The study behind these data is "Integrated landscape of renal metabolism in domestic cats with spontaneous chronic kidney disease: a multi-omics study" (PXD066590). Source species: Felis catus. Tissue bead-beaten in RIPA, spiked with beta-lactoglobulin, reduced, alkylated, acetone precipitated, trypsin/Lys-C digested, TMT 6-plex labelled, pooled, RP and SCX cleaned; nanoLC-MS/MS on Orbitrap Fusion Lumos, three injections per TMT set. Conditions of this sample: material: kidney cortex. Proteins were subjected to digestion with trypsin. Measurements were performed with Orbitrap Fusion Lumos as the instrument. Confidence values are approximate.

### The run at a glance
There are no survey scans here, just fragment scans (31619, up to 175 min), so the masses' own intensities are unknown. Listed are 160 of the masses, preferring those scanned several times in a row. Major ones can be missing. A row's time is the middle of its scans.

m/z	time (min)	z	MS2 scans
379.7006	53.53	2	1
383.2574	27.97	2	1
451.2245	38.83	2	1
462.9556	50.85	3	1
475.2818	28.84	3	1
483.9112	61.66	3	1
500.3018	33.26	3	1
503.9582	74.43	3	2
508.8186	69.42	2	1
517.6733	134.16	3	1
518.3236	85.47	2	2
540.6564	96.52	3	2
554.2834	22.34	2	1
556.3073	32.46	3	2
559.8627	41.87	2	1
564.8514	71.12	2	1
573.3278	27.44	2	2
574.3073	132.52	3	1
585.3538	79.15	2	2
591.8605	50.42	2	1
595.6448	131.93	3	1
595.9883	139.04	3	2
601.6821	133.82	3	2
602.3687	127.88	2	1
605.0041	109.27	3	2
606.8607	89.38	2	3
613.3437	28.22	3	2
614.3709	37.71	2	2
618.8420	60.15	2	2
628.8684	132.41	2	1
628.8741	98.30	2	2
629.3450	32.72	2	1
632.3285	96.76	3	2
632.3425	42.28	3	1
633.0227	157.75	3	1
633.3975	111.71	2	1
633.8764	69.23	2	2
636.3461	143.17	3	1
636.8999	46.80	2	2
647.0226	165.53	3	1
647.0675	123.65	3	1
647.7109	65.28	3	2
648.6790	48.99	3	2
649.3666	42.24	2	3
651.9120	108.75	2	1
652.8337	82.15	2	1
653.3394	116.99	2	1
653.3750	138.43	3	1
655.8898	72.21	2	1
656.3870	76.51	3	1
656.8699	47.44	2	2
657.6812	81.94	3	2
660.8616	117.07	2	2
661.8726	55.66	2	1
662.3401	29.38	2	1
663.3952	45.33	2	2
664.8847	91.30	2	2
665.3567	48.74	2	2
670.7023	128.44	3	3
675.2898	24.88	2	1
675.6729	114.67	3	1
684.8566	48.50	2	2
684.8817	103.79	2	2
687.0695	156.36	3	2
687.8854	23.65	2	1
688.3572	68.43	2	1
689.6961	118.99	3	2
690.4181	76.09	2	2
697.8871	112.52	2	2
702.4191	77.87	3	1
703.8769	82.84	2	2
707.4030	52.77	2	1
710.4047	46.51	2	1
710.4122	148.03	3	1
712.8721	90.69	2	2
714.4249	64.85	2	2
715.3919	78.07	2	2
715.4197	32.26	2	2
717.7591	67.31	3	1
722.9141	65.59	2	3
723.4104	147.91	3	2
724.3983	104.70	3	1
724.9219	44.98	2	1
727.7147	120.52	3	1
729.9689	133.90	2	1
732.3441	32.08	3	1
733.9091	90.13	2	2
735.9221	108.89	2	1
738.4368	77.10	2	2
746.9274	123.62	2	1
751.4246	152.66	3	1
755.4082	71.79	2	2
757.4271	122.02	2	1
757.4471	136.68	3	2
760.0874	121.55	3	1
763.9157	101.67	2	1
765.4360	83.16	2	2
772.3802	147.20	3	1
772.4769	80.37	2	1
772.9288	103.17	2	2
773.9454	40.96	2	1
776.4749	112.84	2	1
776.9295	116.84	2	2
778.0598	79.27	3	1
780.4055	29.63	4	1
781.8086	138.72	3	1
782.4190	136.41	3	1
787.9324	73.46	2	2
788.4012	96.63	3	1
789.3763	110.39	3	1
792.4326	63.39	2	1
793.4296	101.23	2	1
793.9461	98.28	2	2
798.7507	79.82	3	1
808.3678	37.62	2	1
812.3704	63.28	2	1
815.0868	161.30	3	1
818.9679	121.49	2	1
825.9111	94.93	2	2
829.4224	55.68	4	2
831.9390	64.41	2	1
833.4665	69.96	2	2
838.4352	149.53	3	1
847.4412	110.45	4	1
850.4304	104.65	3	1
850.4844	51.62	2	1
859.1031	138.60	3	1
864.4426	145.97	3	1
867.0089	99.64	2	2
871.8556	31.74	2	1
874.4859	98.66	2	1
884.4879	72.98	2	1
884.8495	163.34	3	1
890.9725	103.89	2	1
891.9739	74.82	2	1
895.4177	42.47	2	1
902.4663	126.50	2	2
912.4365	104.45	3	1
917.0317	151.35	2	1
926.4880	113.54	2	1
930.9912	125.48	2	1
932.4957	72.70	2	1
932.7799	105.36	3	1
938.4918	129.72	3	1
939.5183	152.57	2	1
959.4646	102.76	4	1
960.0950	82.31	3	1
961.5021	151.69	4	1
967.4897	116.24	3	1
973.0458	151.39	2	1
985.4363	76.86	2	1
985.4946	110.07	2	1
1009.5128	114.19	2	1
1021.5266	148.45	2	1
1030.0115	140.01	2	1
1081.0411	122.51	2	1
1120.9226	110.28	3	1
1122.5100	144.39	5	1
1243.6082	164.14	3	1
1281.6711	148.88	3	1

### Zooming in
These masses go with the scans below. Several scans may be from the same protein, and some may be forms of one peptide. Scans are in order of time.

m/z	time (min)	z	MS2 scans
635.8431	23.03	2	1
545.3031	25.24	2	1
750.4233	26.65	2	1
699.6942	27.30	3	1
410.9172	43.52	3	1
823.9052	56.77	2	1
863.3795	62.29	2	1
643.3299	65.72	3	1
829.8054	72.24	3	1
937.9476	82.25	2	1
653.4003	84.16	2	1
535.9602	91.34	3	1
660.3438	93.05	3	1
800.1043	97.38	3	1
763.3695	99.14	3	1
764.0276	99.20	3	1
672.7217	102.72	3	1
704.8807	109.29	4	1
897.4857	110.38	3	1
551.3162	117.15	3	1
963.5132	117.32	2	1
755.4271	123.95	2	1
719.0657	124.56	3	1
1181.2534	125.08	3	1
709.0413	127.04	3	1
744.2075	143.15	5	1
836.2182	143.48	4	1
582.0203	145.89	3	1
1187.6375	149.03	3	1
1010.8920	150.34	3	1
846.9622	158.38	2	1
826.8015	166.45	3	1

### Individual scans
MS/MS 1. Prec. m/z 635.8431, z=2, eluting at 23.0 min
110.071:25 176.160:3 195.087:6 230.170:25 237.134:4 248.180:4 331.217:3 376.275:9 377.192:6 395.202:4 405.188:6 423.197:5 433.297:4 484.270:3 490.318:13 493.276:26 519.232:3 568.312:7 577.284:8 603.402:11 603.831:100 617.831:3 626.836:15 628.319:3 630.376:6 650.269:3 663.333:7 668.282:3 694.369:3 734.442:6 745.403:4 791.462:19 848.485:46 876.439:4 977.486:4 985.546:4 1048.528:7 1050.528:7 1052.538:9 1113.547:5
Proposed sequence: EGVHGGMINK[+229.1629]
Conf.: firm
Other candidates: none found
Annotated peaks: immonium H 110.071, HG internal 195.087, whole tag 230.170, VH internal 237.134, y1 376.275, a4 395.202, b4-H2O 405.188, b4 423.197, y2 490.318, y7++ 493.276, b6-H2O 519.232, y3 603.402, prec-H2O++ 626.836, b7-H2O 650.269, b7 668.282, y4 734.442, y5 791.462, y6 848.485, y7 985.546

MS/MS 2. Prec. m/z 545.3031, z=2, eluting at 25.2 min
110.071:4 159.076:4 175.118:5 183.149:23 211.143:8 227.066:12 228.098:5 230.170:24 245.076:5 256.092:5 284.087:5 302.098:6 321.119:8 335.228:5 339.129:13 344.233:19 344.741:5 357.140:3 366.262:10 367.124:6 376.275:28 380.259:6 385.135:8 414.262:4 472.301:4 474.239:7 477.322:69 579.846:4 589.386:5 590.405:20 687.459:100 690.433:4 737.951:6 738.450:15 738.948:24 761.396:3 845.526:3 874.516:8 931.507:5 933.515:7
Proposed sequence: EDGTPITK[+229.1629]
Conf.: firm
Other candidates: none found
Annotated peaks: GT internal 159.076, PI-CO internal 183.149, PI internal 211.143, b2-H2O 227.066, whole tag 230.170, b2 245.076, b3-H2O 284.087, b3 302.098, y4-H2O++ 335.228, y4++ 344.233, y1 376.275, b4-H2O 385.135, y6-H2O++ 414.262, y2 477.322, y3 590.405, y4 687.459, y6 845.526

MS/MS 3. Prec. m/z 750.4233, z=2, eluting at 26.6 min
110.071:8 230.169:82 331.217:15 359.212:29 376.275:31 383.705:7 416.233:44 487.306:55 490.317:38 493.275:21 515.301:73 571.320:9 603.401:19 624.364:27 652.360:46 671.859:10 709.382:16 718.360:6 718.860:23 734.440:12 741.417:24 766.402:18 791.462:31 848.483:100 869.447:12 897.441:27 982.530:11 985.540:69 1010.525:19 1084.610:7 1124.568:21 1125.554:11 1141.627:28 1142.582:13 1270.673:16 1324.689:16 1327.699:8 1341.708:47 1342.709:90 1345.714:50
Relative to scan 1, this peptide measures about 229.16 Da heavier. Recurring here: scan 1's y1, y2, y3, y4, y5, y6, y7 and y7++. Moved by the same mass: scan 1's b4 to 652.360, b7 to 897.441.
Proposed sequence: [+229.1629]-EGVHGGMINK[+229.1629]
Conf.: firm
Other candidates: none found
Annotated peaks: immonium H 110.071, whole tag 230.169, a1 331.217, b1 359.212, y1 376.275, b6++ 383.705, b2 416.233, a3 487.306, y2 490.317, y7++ 493.275, b3 515.301, y9++ 571.320, y3 603.401, a4 624.364, b4 652.360, b5 709.382, y4 734.440, prec-H2O++ 741.417, b6 766.402, y5 791.462, y6 848.483, a7 869.447, b7 897.441, a8 982.530, y7 985.540, b8 1010.525, y8 1084.610, b9 1124.568, y9 1141.627

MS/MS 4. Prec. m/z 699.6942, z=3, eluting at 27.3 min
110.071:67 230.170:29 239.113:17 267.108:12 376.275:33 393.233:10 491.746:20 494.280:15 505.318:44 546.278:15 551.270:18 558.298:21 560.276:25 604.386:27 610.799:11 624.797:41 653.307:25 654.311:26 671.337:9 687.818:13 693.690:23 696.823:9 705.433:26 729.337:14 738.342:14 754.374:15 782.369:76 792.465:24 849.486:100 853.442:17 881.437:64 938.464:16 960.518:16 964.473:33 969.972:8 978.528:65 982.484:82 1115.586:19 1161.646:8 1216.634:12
Proposed sequence: [+229.1629]-YTC[+57.0215]QVTHEGSTVEK[+229.1629]
Conf.: firm
Other candidates: none found
Annotated peaks: immonium H 110.071, whole tag 230.170, TH internal 239.113, HE internal 267.108, y1 376.275, b1 393.233, b2 494.280, y2 505.318, b7-H2O++ 551.270, y8++ 558.298, b7++ 560.276, y3 604.386, b8++ 624.797, b9++ 653.307, b3 654.311, b10-H2O++ 687.818, prec-H2O+++ 693.690, b10++ 696.823, y4 705.433, b11-H2O++ 738.342, a4 754.374, b4 782.369, y5 792.465, y6 849.486, a5 853.442, b5 881.437, y7-H2O 960.518, b6-H2O 964.473, y7 978.528, b6 982.484, y8 1115.586, y9 1216.634

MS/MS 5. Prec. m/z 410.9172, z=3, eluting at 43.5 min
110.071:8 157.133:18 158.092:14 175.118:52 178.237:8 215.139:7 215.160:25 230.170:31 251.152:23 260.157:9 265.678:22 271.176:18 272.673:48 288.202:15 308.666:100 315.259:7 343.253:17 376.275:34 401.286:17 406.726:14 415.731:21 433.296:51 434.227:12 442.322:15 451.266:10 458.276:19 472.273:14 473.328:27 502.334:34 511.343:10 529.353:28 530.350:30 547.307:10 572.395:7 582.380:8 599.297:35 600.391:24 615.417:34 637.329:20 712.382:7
Proposed sequence: [+229.1629]-RDDLTLLR
Conf.: firm
Other candidates: none found
Annotated peaks: y1-NH3 158.092, y1 175.118, LT internal 215.139, whole tag 230.170, b2++ 251.152, y2-NH3 271.176, y2 288.202, b3++ 308.666, y3 401.286, b5-H2O++ 406.726, b5++ 415.731, b6++ 472.273, y4 502.334, b3-NH3 599.297, y5 615.417, b4-NH3 712.382

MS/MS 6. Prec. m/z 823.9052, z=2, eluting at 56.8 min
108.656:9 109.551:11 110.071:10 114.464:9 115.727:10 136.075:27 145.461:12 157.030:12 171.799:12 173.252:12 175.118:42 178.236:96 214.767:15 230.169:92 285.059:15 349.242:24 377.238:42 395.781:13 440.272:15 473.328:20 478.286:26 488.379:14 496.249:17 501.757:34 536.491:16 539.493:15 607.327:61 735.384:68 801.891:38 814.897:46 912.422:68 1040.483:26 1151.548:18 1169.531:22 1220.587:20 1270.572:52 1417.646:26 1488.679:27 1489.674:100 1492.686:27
Proposed sequence: [+229.1629]-FTEQPSTMSYAR
Conf.: firm
Other candidates: none found
Annotated peaks: immonium Y 136.075, y1 175.118, whole tag 230.169, a1 349.242, b1 377.238, b2 478.286, y4 496.249, b3 607.327, b4 735.384, prec-H2O++ 814.897, y8 912.422, y9 1040.483, b8 1151.548, y10 1169.531, b9-H2O 1220.587, y11 1270.572

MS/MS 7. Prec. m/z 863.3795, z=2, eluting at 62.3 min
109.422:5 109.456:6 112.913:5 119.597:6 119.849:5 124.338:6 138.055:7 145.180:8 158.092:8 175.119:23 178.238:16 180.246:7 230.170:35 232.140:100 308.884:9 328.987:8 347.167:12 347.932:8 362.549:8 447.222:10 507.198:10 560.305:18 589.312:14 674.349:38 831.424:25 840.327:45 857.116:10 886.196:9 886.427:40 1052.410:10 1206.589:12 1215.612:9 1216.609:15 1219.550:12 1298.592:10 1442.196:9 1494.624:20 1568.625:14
Proposed sequence: [+229.1629]-GC[+57.0215]LNPDGFEC[+57.0215]N[+0.9840]GR
Conf.: firm
Other candidates: none found
Annotated peaks: y1-NH3 158.092, y1 175.119, whole tag 230.170, y2 232.140, y3 347.167, b2 447.222, y4 507.198, b3 560.305, b4 674.349, y7 840.327, b6 886.427, y9 1052.410, b9 1219.550, b11 1494.624

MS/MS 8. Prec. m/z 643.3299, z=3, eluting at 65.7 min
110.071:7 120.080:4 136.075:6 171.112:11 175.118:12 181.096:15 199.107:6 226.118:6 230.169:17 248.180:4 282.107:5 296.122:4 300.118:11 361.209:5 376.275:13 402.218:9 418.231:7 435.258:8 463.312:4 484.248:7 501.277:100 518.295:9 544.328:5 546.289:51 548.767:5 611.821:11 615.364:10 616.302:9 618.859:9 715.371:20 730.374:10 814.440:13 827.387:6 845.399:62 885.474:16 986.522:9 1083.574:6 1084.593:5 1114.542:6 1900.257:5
Proposed sequence: [+229.1629]-MGQPSDPTAVVDPQTR
Conf.: firm
Other candidates: none found
Annotated peaks: AV internal 171.112, y1 175.118, PT-H2O internal 181.096, PT internal 199.107, QP internal 226.118, whole tag 230.169, PSD-H2O internal 282.107, PSD internal 300.118, b1 361.209, b2 418.231, y4-NH3 484.248, y4 501.277, a3 518.295, b3 546.289, y5 616.302, y6 715.371, b5 730.374, y7 814.440, b6-H2O 827.387, b6 845.399, y8 885.474, y9 986.522, y10 1083.574, b9 1114.542

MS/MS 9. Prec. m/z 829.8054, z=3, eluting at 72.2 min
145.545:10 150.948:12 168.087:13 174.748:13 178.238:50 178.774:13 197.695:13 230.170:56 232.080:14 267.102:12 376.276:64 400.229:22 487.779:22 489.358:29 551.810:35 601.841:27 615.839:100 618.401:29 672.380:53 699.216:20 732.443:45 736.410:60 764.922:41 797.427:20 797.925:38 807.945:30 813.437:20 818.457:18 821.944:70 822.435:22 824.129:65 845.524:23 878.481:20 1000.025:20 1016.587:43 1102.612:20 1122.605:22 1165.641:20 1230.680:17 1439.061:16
Proposed sequence: [+229.1629]-EK[+229.1629]EEQQLQGNINELK[+229.1629]
Conf.: firm
Other candidates: none found
Annotated peaks: whole tag 230.170, y1 376.276, b4++ 487.779, y2 489.358, b5++ 551.810, b6++ 615.839, y3 618.401, b7++ 672.380, y4 732.443, b8++ 736.410, b9++ 764.922, b10++ 821.944, prec-NH3+++ 824.129, b11++ 878.481, b13++ 1000.025, y7 1016.587, b5 1102.612, b6 1230.680

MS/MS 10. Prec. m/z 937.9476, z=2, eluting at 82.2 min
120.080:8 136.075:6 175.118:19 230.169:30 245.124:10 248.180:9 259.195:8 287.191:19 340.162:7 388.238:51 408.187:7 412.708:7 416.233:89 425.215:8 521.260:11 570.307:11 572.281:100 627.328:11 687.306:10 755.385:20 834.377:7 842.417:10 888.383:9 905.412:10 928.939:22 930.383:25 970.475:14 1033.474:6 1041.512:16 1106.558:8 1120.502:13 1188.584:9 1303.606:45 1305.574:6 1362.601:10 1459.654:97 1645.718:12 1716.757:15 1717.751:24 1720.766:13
Proposed sequence: [+229.1629]-GEPGGQSQAFDFYSR
Conf.: firm
Other candidates: none found
Annotated peaks: immonium F 120.080, immonium Y 136.075, y1 175.118, whole tag 230.169, y2-NH3 245.124, a1 259.195, b1 287.191, PGGQ internal 340.162, a2 388.238, y3-NH3 408.187, b2 416.233, y3 425.215, b4 570.307, y4 572.281, b5 627.328, y5 687.306, b6 755.385, y6 834.377, b7 842.417, y7-NH3 888.383, y7 905.412, prec-H2O++ 928.939, b8 970.475, y8 1033.474, b9 1041.512, y9 1120.502, b10 1188.584, b11 1303.606, y11 1305.574, y12 1362.601, y13 1459.654

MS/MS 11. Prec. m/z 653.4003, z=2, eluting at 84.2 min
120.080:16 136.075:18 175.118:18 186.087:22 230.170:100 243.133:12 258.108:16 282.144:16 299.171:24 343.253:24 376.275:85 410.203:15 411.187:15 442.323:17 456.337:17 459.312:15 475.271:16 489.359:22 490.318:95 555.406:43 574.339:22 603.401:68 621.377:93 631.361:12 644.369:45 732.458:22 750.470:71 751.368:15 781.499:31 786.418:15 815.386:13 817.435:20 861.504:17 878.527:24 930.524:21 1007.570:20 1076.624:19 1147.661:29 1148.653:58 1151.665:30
Proposed sequence: [+229.1629]-GTSVGWLK[+229.1629]
Conf.: firm
Other candidates: none found
Annotated peaks: whole tag 230.170, y1 376.275, b3 475.271, y2 489.359, b4 574.339, b5 631.361, y4 732.458, b6 817.435, b7 930.524

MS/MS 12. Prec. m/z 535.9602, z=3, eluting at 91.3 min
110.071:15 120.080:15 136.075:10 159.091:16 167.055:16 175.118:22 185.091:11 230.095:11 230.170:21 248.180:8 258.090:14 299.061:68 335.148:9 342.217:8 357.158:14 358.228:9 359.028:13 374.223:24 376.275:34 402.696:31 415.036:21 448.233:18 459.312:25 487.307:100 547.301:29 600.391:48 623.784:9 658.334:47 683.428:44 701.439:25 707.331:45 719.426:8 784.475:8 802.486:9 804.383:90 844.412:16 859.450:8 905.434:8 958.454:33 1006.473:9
Proposed sequence: [+229.1629]-GSIITTPC[+57.0215]VIC[+57.0215]R
Conf.: firm
Other candidates: none found
Annotated peaks: y1 175.118, PC[+57.0215]-CO internal 230.095, whole tag 230.170, PC[+57.0215] internal 258.090, y2 335.148, PC[+57.0215]V internal 357.158, b2 374.223, y6++ 402.696, y3 448.233, a3 459.312, b3 487.307, y4 547.301, b4 600.391, b5-H2O 683.428, b5 701.439, y5 707.331, b6-H2O 784.475, b6 802.486, y6 804.383, y7 905.434, y8 1006.473

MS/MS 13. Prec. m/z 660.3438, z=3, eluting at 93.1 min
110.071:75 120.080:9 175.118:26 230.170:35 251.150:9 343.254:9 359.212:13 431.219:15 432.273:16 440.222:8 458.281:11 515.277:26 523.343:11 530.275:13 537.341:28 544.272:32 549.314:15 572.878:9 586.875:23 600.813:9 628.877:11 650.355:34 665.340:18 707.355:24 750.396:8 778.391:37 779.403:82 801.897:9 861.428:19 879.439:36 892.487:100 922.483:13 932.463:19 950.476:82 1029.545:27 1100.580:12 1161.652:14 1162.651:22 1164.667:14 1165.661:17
Proposed sequence: [+229.1629]-FTGDGATAHLETGGFIR
Conf.: firm
Other candidates: none found
Annotated peaks: immonium H 110.071, immonium F 120.080, y1 175.118, whole tag 230.170, HL internal 251.150, y9++ 515.277, b9++ 544.272, y5 549.314, b10++ 600.813, y6 650.355, b11++ 665.340, b5 707.355, a6 750.396, b6 778.391, y7 779.403, y16++ 801.897, b7-H2O 861.428, b7 879.439, y8 892.487, a8 922.483, b8-H2O 932.463, b8 950.476, y9 1029.545, y10 1100.580

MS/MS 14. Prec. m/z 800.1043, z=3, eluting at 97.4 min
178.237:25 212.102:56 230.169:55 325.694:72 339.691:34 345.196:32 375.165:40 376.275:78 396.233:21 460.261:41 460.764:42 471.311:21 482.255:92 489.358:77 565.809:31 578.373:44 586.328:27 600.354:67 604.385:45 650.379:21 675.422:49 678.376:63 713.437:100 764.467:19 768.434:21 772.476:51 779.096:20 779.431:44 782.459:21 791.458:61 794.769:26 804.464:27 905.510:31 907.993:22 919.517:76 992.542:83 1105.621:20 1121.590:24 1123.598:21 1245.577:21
Proposed sequence: [+229.1629]-DHPVIQPNYLSTEADIK[+229.1629]
Conf.: firm
Other candidates: none found
Annotated peaks: PN internal 212.102, whole tag 230.169, b4++ 339.691, b1 345.196, PNY internal 375.165, y1 376.275, b5++ 396.233, b6++ 460.261, b6++ 13C 460.764, b2 482.255, y2 489.358, b8++ 565.809, y3 604.385, a4 650.379, y4 675.422, b4 678.376, b5 791.458, y5 804.464, y6 905.510, b6 919.517, y7 992.542, y8 1105.621

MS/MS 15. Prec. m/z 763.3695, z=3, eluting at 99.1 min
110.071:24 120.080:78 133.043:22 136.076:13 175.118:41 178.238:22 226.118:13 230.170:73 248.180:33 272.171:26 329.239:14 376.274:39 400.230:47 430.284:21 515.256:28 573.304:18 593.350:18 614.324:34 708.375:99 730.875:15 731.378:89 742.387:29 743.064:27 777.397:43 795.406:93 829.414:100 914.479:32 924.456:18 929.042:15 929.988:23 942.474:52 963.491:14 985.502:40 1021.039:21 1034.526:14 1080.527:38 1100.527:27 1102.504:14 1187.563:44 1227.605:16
Proposed sequence: [+229.1629]-VTYDSFC[+57.0215]SNGVSQVDQPR
Conf.: good
Other candidates: none found
Annotated peaks: immonium F 120.080, immonium C(cam) 133.043, immonium Y 136.076, y1 175.118, QP internal 226.118, whole tag 230.170, y2 272.171, b1 329.239, y3 400.230, b2 430.284, y4 515.256, b3 593.350, y5 614.324, b4 708.375, y6 742.387, b5-H2O 777.397, b5 795.406, y7 829.414, a6 914.479, b6-H2O 924.456, b6 942.474, y9 985.502, b7 1102.504

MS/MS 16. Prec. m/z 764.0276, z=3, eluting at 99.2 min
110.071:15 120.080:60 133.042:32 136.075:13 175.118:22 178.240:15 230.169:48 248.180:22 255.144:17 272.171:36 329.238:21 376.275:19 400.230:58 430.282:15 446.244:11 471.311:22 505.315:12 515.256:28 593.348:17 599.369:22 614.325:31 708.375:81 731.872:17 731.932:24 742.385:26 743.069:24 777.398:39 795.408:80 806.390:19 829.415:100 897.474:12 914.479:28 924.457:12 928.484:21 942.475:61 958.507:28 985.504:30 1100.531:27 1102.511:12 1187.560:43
Proposed sequence: [+229.1629]-VTYDSFC[+57.0215]SN[+0.9840]GVSQVDQPR picked at isotope +1
Conf.: good
Other candidates: none found
Annotated peaks: immonium F 120.080, immonium C(cam) 133.042, immonium Y 136.075, y1 175.118, whole tag 230.169, y2-NH3 255.144, y2 272.171, b1 329.238, y3 400.230, b2 430.282, y4 515.256, b3 593.348, y5 614.325, b4 708.375, y6 742.385, b5-H2O 777.398, b5 795.408, y7 829.415, a6 914.479, b6-H2O 924.457, y8 928.484, b6 942.475, y9 985.504, y10 1100.531, b7 1102.511, y11 1187.560

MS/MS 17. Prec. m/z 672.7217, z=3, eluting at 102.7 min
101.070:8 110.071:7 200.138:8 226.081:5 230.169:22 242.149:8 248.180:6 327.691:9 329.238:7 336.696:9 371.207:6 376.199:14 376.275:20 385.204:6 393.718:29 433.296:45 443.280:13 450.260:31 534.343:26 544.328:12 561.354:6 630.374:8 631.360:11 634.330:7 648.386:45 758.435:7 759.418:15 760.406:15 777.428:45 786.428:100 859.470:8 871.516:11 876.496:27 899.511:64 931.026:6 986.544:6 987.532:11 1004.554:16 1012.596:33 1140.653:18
Proposed sequence: [+229.1629]-VNTQNLLQVENTGK[+229.1629]
Conf.: firm
Other candidates: none found
Annotated peaks: immonium Q 101.070, whole tag 230.169, LQ internal 242.149, b1 329.238, y1 376.275, y2 433.296, b2 443.280, y3 534.343, b3 544.328, y4-H2O 630.374, y4-NH3 631.360, y4 648.386, a5 758.435, y5-H2O 759.418, y5-NH3 760.406, y5 777.428, b5 786.428, y6-NH3 859.470, a6 871.516, y6 876.496, b6 899.511, y7-H2O 986.544, y7-NH3 987.532, y7 1004.554, b7 1012.596, b8 1140.653

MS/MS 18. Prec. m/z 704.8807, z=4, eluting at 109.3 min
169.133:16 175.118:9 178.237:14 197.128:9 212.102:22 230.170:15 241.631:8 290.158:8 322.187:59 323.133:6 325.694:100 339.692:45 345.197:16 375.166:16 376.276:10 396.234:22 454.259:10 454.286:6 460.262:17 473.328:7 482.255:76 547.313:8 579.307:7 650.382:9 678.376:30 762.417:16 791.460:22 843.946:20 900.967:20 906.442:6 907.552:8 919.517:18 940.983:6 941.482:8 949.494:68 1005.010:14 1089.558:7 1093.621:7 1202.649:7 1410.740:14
Against scan 14, this peptide measures about 418.20 Da heavier. Recurring here: that scan's b1, b2, b4, b4++, b5, b5++, b6 and b6++. Shifted by that mass: that scan's y2 to 907.552 (y5 here), y4 to 1093.621 (y7 here), y7 to 1410.740 (y10 here).
Proposed sequence: [+229.1629]-DHPVIQPNYLSTEADIK[+229.1629]DFR
Conf.: firm
Other candidates: none found
Annotated peaks: PV-CO internal 169.133, y1 175.118, PV internal 197.128, PN internal 212.102, whole tag 230.170, b2++ 241.631, b3++ 290.158, y2 322.187, b4++ 339.692, b1 345.197, PNY internal 375.166, b5++ 396.234, a2 454.259, y5++ 454.286, b6++ 460.262, b2 482.255, y7++ 547.313, b3 579.307, a4 650.382, b4 678.376, y11++ 762.417, b5 791.460, y12++ 843.946, y13++ 900.967, y5 907.552, b6 919.517, y14-NH3++ 940.983, y14-NH3++ 13C 941.482, y14++ 949.494, y15-NH3++ 1005.010, y7 1093.621, y10 1410.740

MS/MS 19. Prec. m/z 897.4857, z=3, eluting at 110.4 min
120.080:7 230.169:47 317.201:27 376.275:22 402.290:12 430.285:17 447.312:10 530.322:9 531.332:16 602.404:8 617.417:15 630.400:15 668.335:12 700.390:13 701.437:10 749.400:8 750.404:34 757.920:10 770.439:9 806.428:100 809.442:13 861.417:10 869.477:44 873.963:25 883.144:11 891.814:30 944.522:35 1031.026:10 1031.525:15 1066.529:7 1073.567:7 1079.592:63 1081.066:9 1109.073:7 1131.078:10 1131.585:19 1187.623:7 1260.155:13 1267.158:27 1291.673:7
Proposed sequence: [+229.1629]-SLLVM[+15.9949]GRGYNYATC[+57.0215]LEGALK[+229.1629]
Conf.: good
Other candidates: none found
Annotated peaks: whole tag 230.169, b1 317.201, y1 376.275, a2 402.290, b2 430.285, y4 617.417, prec-NH3+++ 891.814, y18++ 1131.078, y18++ 13C 1131.585, y19++ 1187.623
Likely interfering peptide: [+229.1629]-SITVAQDEGIRPNTTMEGLAK[+229.1629] (3+, m/z 897.16): y2 447.312, b3 531.332, b4 630.400, b5 701.437, b7 944.522, b8 1073.567, y8 1079.592

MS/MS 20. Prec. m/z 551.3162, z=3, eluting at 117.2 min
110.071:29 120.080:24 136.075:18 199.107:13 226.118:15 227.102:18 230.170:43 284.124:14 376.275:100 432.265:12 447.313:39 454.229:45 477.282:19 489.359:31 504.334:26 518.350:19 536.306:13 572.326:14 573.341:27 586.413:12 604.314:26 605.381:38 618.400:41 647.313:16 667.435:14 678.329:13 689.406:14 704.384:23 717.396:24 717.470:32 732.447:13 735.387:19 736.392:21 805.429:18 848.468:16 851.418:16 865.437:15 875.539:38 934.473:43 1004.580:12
Proposed sequence: [+229.1629]-ETLMTELSAAK[+229.1629]
Conf.: firm
Other candidates: none found
Annotated peaks: whole tag 230.170, y1 376.275, a2 432.265, y2 447.313, y3 518.350, b3 573.341, y4 605.381, b4 704.384, b5 805.429, b6 934.473

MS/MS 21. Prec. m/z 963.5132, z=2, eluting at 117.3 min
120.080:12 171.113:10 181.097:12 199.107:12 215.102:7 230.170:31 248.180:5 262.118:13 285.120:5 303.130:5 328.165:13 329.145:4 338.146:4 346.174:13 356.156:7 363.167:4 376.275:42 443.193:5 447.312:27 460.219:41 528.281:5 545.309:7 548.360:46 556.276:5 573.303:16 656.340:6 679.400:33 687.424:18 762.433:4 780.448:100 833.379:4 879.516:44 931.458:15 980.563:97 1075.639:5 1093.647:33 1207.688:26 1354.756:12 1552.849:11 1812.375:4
Proposed sequence: STGGAPTFNITVTMTAK[+229.1629]
Conf.: firm
Other candidates: none found
Annotated peaks: immonium F 120.080, PT-CO internal 171.113, PT-H2O internal 181.097, PT internal 199.107, whole tag 230.170, FN internal 262.118, b4-H2O 285.120, b4 303.130, PTF-H2O internal 328.165, PTF internal 346.174, b5-H2O 356.156, TFN internal 363.167, y1 376.275, y2 447.312, PTFN internal 460.219, y3 548.360, PTFNI internal 573.303, y4 679.400, y5-H2O 762.433, y5 780.448, b9 833.379, y6 879.516, y7 980.563, y8-H2O 1075.639, y8 1093.647, y9 1207.688, y10 1354.756, y12 1552.849

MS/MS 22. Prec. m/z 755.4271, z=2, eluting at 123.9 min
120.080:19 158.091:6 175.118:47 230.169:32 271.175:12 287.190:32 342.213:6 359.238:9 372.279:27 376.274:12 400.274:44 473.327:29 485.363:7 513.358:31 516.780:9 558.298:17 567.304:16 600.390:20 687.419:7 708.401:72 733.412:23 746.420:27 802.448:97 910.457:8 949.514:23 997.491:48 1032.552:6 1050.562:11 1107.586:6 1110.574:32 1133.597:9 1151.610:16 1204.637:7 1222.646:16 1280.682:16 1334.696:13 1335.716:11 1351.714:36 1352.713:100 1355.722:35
Proposed sequence: [+229.1629]-QRGHNVETALR
Conf.: firm
Other candidates: none found
Annotated peaks: y1-NH3 158.091, y1 175.118, whole tag 230.169, y2-NH3 271.175, y3-NH3 342.213, y3 359.238, b7-H2O++ 516.780, b8-H2O++ 567.304, b4 708.401, prec-H2O++ 746.420, y7 802.448, b7-H2O 1032.552, b7 1050.562, b8-H2O 1133.597, b8 1151.610, b9-H2O 1204.637, b9 1222.646, b10 1335.716

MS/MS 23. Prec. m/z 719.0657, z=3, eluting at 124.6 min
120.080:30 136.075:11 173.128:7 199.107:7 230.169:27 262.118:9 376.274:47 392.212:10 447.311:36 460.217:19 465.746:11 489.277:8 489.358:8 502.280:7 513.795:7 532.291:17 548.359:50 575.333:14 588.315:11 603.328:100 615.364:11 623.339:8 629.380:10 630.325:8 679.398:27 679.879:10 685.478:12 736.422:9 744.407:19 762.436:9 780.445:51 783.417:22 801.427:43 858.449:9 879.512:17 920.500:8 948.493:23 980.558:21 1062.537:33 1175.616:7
Compared with scan 21, the neutral mass is about 229.16 Da heavier. The peaks in common include that scan's y1, y2, y3, y4, y5, y6 and y7. Moved by the same mass: that scan's b4 to 532.291, b9 to 1062.537.
Proposed sequence: [+229.1629]-STGGAPTFNITVTMTAK[+229.1629]
Conf.: firm
Other candidates: none found
Annotated peaks: immonium F 120.080, PT internal 199.107, whole tag 230.169, FN internal 262.118, y1 376.274, y2 447.311, PTFN internal 460.217, b4 532.291, y3 548.359, a5 575.333, b5 603.328, y4 679.398, y5-H2O 762.436, y5 780.445, b7-H2O 783.417, b7 801.427, y6 879.512, a8 920.500, b8 948.493, y7 980.558, b9 1062.537, b10 1175.616

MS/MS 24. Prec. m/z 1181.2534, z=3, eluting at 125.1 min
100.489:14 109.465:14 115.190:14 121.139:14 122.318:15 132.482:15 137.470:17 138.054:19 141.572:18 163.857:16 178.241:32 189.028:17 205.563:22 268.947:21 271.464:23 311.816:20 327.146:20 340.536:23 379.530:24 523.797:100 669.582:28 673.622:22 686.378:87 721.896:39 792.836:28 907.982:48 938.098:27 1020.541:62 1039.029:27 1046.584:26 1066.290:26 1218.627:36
Proposed sequence: [+229.1629]-SAADK[+229.1629]DPIDALSGDFDSC[+57.0215]PTPTETSEK[+229.1629]
Conf.: good
Other candidates: none found
Annotated peaks: b6++ 523.797, b9++ 686.378, b10++ 721.896, b14++ 907.982, y7 1020.541, b16++ 1039.029, b6 1046.584, y9 1218.627

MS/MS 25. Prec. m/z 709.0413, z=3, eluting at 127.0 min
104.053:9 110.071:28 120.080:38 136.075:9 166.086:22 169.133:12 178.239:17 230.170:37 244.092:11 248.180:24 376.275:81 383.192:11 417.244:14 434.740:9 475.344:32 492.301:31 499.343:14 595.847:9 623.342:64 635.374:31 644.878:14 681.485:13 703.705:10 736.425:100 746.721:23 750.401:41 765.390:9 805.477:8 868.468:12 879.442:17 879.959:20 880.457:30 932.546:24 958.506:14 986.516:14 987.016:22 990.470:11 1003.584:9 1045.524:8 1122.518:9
Proposed sequence: [+229.1629]-YVMLPVADQEN[+0.9840]C[+57.0215]VK[+229.1629]
Conf.: firm
Other candidates: none found
Annotated peaks: immonium M 104.053, immonium Y 136.075, whole tag 230.170, DQ internal 244.092, y1 376.275, PVAD internal 383.192, y2 475.344, b2 492.301, b3 623.342, y3 635.374, b4 736.425, y4 750.401, y5 879.442, b6 932.546, y6-NH3 990.470, b7 1003.584, y7 1122.518

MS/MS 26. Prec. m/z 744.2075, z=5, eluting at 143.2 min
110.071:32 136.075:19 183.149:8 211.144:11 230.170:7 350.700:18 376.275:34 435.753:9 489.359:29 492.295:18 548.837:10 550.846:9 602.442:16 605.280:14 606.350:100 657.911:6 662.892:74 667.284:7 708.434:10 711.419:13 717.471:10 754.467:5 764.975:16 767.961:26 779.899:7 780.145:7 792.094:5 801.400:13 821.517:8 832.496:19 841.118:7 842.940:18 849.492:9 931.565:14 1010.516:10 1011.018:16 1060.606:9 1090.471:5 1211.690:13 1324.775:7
Proposed sequence: [+229.1629]-RAQDGIILDLPLYPTHPQDFHEVDDLIK[+229.1629]
Conf.: firm
Other candidates: none found
Annotated peaks: immonium H 110.071, immonium Y 136.075, LP-CO internal 183.149, LP internal 211.144, whole tag 230.170, b4++ 350.700, y1 376.275, b6++ 435.753, y2 489.359, b7++ 492.295, b8++ 548.837, y3 602.442, b9++ 606.350, b10++ 662.892, b11++ 711.419, y4 717.471, b12++ 767.961, y5 832.496, y12++ 842.940, b13++ 849.492, y6 931.565, y15++ 1010.516, y15++ 13C 1011.018, y7 1060.606, b9 1211.690, b10 1324.775

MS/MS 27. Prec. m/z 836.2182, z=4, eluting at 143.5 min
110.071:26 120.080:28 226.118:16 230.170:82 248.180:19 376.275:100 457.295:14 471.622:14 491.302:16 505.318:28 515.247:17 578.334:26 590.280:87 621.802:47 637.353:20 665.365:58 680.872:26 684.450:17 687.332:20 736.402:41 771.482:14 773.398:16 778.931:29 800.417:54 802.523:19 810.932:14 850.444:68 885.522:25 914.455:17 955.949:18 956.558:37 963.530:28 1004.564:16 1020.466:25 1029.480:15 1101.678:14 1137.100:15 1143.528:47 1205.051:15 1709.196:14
Proposed sequence: [+229.1629]-EVILSGGAINSPQLLM[+15.9949]LSGVGNADDLRK[+229.1629]
Conf.: good
Other candidates: none found
Annotated peaks: whole tag 230.170, y1 376.275, y10++ 637.353, y11++ 680.872, b4 684.450, b5 771.482, y13-CH4SO++ 778.931, y13++ 810.932, b7 885.522, b8 956.558, y19++ 1137.100
Likely interfering peptide: [+229.1629]-NMDPLNDNVTSLLNASSDK[+229.1629] (3+, m/z 836.10): y2 491.302, y3 578.334, b3 590.280, y4 665.365, b4 687.332, y5 736.402, b5 800.417, y6 850.444, b6 914.455, y7 963.530, b7 1029.480, b8 1143.528

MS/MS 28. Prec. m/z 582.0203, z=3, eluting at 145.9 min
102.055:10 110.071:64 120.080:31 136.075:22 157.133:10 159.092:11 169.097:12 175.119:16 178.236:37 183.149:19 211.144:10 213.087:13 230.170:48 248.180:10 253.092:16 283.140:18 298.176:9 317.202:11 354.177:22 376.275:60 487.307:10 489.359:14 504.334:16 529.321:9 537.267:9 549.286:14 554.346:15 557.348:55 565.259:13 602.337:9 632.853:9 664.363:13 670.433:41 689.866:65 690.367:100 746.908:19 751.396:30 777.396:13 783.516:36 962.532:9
Proposed sequence: [+229.1629]-LVDLLPLSC[+57.0215]QK[+229.1629]
Conf.: firm
Other candidates: none found
Annotated peaks: whole tag 230.170, PLS internal 298.176, y1 376.275, y2-NH3 487.307, y2 504.334, b3 557.348, y3 664.363, b4 670.433, y4 751.396, b5 783.516

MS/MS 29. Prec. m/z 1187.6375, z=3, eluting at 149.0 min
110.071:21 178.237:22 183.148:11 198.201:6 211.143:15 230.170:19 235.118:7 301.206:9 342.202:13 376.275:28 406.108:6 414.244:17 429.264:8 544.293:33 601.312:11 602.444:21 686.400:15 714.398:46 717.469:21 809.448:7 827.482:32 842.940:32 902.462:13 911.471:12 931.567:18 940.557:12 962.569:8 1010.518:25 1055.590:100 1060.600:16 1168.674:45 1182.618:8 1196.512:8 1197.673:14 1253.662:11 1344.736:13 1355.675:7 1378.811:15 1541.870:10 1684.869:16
Compared with scan 26, the neutral mass is about 156.11 Da lighter. Shared peaks include that scan's y1, y3, y4, y6, y7, y12++ and y15++. Moved by the same mass: scan 26's b9 to 1055.590 (b8 here), b10 to 1168.674 (b9 here).
Proposed sequence: [+229.1629]-AQDGIILDLPLYPTHPQDFHEVDDLIK[+229.1629]
Conf.: firm
Other candidates: none found
Annotated peaks: immonium H 110.071, LP-CO internal 183.148, LP internal 211.143, whole tag 230.170, HP internal 235.118, b1 301.206, ILD internal 342.202, y1 376.275, b2 429.264, b3 544.293, b4 601.312, y3 602.444, a5 686.400, b5 714.398, y4 717.469, b6 827.482, y12++ 842.940, y13-H2O++ 902.462, y13++ 911.471, y6 931.567, b7 940.557, y15++ 1010.518, b8 1055.590, y7 1060.600, b9 1168.674, b19++ 1182.618, y8 1197.673, y19++ 1253.662, y9 1344.736, b11 1378.811, b12 1541.870, y12 1684.869

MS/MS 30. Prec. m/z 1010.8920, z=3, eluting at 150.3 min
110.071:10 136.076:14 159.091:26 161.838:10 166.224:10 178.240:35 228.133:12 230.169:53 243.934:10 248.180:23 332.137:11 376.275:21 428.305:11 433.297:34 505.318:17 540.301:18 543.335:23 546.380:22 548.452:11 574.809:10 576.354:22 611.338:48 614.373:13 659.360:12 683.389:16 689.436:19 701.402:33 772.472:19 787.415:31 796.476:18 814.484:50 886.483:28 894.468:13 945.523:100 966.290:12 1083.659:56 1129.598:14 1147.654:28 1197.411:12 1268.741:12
Proposed sequence: [+229.1629]-VVDASIMPSVVSGNLNAPTIM[+15.9949]IAEK[+229.1629]
Conf.: firm
Other candidates: none found
Annotated peaks: NL internal 228.133, whole tag 230.169, y1 376.275, b2 428.305, y2 505.318, b3 543.335, y3 576.354, b4 614.373, b5-H2O 683.389, y4 689.436, b5 701.402, y5-CH4SO 772.472, b6-H2O 796.476, b6 814.484, b7 945.523, y8-CH4SO 1083.659, b9 1129.598, y8 1147.654, y10-CH4SO 1268.741

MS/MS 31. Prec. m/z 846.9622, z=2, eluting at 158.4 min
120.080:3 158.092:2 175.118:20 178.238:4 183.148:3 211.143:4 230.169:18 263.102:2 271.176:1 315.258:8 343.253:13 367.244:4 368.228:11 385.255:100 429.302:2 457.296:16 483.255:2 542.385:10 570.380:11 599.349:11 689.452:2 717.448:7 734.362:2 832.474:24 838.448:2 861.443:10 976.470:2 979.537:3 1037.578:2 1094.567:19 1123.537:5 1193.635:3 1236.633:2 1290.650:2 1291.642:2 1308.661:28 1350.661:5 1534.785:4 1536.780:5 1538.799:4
Proposed sequence: [+229.1629]-LNIFDFDVDPLR
Conf.: firm
Other candidates: none found
Annotated peaks: immonium F 120.080, y1-NH3 158.092, y1 175.118, PL-CO internal 183.148, PL internal 211.143, whole tag 230.169, FD internal 263.102, y2-NH3 271.176, a1 315.258, b1 343.253, y3-H2O 367.244, y3-NH3 368.228, y3 385.255, a2 429.302, b2 457.296, y4-NH3 483.255, a3 542.385, b3 570.380, y5 599.349, a4 689.452, b4 717.448, b5 832.474, prec-NH3++ 838.448, y7 861.443, y8 976.470, b6 979.537, b7 1094.567, y9 1123.537, b8 1193.635, b9-H2O 1290.650, b9-NH3 1291.642, b9 1308.661, y11 1350.661

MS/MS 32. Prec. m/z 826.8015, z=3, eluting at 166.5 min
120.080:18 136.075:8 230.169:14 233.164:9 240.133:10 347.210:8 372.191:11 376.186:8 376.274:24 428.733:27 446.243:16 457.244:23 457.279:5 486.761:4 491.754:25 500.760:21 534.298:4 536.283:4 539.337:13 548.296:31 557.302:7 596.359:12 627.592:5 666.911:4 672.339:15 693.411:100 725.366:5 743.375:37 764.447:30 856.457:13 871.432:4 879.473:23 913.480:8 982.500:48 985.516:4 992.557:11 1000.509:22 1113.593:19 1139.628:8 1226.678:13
Proposed sequence: [+229.1629]-TDPEALGSLLLFLDAPGYK[+229.1629]
Conf.: firm
Other candidates: none found
Annotated peaks: immonium F 120.080, immonium Y 136.075, whole tag 230.169, y4++ 347.210, FLD internal 376.186, y1 376.274, b2 446.243, y2 539.337, y3 596.359, b4 672.339, y4 693.411, b5-H2O 725.366, b5 743.375, y5 764.447, b6 856.457, y6 879.473, b7 913.480, b8-H2O 982.500, y7 992.557, b8 1000.509, b9 1113.593, y8 1139.628, b10 1226.678

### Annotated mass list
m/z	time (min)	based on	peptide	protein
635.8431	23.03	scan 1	EGVHGGMINK[+229.1629]	PFN1
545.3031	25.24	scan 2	EDGTPITK[+229.1629]	IgG lambda chain constant region (A0A291NH60)
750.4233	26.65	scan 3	[+229.1629]-EGVHGGMINK[+229.1629]	PFN1
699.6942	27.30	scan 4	[+229.1629]-YTC[+57.0215]QVTHEGSTVEK[+229.1629]	IgG lambda chain constant region (A0A291NH60)
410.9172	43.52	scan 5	[+229.1629]-RDDLTLLR	EEA1
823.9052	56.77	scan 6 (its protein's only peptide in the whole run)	[+229.1629]-FTEQPSTMSYAR	SLC25A21 (rests on one peptide)
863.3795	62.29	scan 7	[+229.1629]-GC[+57.0215]LNPDGFEC[+57.0215]N[+0.9840]GR	ITGB2
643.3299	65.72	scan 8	[+229.1629]-MGQPSDPTAVVDPQTR	CHDH
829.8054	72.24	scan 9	[+229.1629]-EK[+229.1629]EEQQLQGNINELK[+229.1629]	EEA1
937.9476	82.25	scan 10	[+229.1629]-GEPGGQSQAFDFYSR	PBLD
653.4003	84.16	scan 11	[+229.1629]-GTSVGWLK[+229.1629]	CHDH
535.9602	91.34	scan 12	[+229.1629]-GSIITTPC[+57.0215]VIC[+57.0215]R	DNAJA3
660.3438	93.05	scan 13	[+229.1629]-FTGDGATAHLETGGFIR	CHDH
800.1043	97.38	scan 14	[+229.1629]-DHPVIQPNYLSTEADIK[+229.1629]	CHDH
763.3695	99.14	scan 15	[+229.1629]-VTYDSFC[+57.0215]SNGVSQVDQPR	ITGB2
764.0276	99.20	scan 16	[+229.1629]-VTYDSFC[+57.0215]SN[+0.9840]GVSQVDQPR picked at isotope +1	ITGB2
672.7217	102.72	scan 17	[+229.1629]-VNTQNLLQVENTGK[+229.1629]	PBLD
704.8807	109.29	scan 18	[+229.1629]-DHPVIQPNYLSTEADIK[+229.1629]DFR	CHDH
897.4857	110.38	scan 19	[+229.1629]-SLLVM[+15.9949]GRGYNYATC[+57.0215]LEGALK[+229.1629]	a variant or close relative of GFPT1
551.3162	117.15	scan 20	[+229.1629]-ETLMTELSAAK[+229.1629]	EEA1
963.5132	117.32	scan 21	STGGAPTFNITVTMTAK[+229.1629]	PFN1
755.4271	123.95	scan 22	[+229.1629]-QRGHNVETALR	HSPA12B
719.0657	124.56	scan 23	[+229.1629]-STGGAPTFNITVTMTAK[+229.1629]	PFN1
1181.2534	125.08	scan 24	[+229.1629]-SAADK[+229.1629]DPIDALSGDFDSC[+57.0215]PTPTETSEK[+229.1629]	CAST
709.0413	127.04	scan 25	[+229.1629]-YVMLPVADQEN[+0.9840]C[+57.0215]VK[+229.1629]	Haptoglobin (E3UTY9)
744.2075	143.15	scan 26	[+229.1629]-RAQDGIILDLPLYPTHPQDFHEVDDLIK[+229.1629]	PBLD
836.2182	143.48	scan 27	[+229.1629]-EVILSGGAINSPQLLM[+15.9949]LSGVGNADDLRK[+229.1629]	CHDH
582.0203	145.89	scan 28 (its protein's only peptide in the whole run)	[+229.1629]-LVDLLPLSC[+57.0215]QK[+229.1629]	SLC5A6 (rests on one peptide)
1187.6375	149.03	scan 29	[+229.1629]-AQDGIILDLPLYPTHPQDFHEVDDLIK[+229.1629]	PBLD
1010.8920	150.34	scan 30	[+229.1629]-VVDASIMPSVVSGNLNAPTIM[+15.9949]IAEK[+229.1629]	CHDH
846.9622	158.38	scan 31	[+229.1629]-LNIFDFDVDPLR	SLC5A12
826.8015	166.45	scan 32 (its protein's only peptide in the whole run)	[+229.1629]-TDPEALGSLLLFLDAPGYK[+229.1629]	SH3TC1 (rests on one peptide)

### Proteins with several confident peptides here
- Scans 1, 3, 21 and 23: 2 peptides of Profilin (PFN1, A0ABI7ZTY4). These scans cover residues 133-149 and 158-167 of its 181 residues.
- Scans 2 and 4: 2 peptides of IgG lambda chain constant region (A0A291NH60). These scans cover residues 9-16 and 50-63 of its 71 residues.
- Scans 5, 9 and 20: 3 peptides of Early endosome antigen 1 (EEA1, A0ABI7XHW7). These scans cover residues 81-88, 856-866 and 958-972 of its 1418 residues.
- Scans 7, 15 and 16: 2 peptides of Integrin beta (ITGB2, A0ABI7ZVN3). These scans cover residues 397-414 and 598-610 of its 787 residues.
- Scans 8, 11, 13, 14, 18, 27 and 30: 7 peptides of Choline dehydrogenase (CHDH, A0ABI7ZAN6). These scans cover residues 321-348, 402-418, 459-466, 474-493, 548-563 and 572-596 of its 624 residues.
- Scans 10, 17, 26 and 29: 4 peptides of Phenazine biosynthesis like protein domain containing (PBLD, A0ABI7ZBV2). These scans cover residues 114-141, 179-192 and 202-216 of its 288 residues.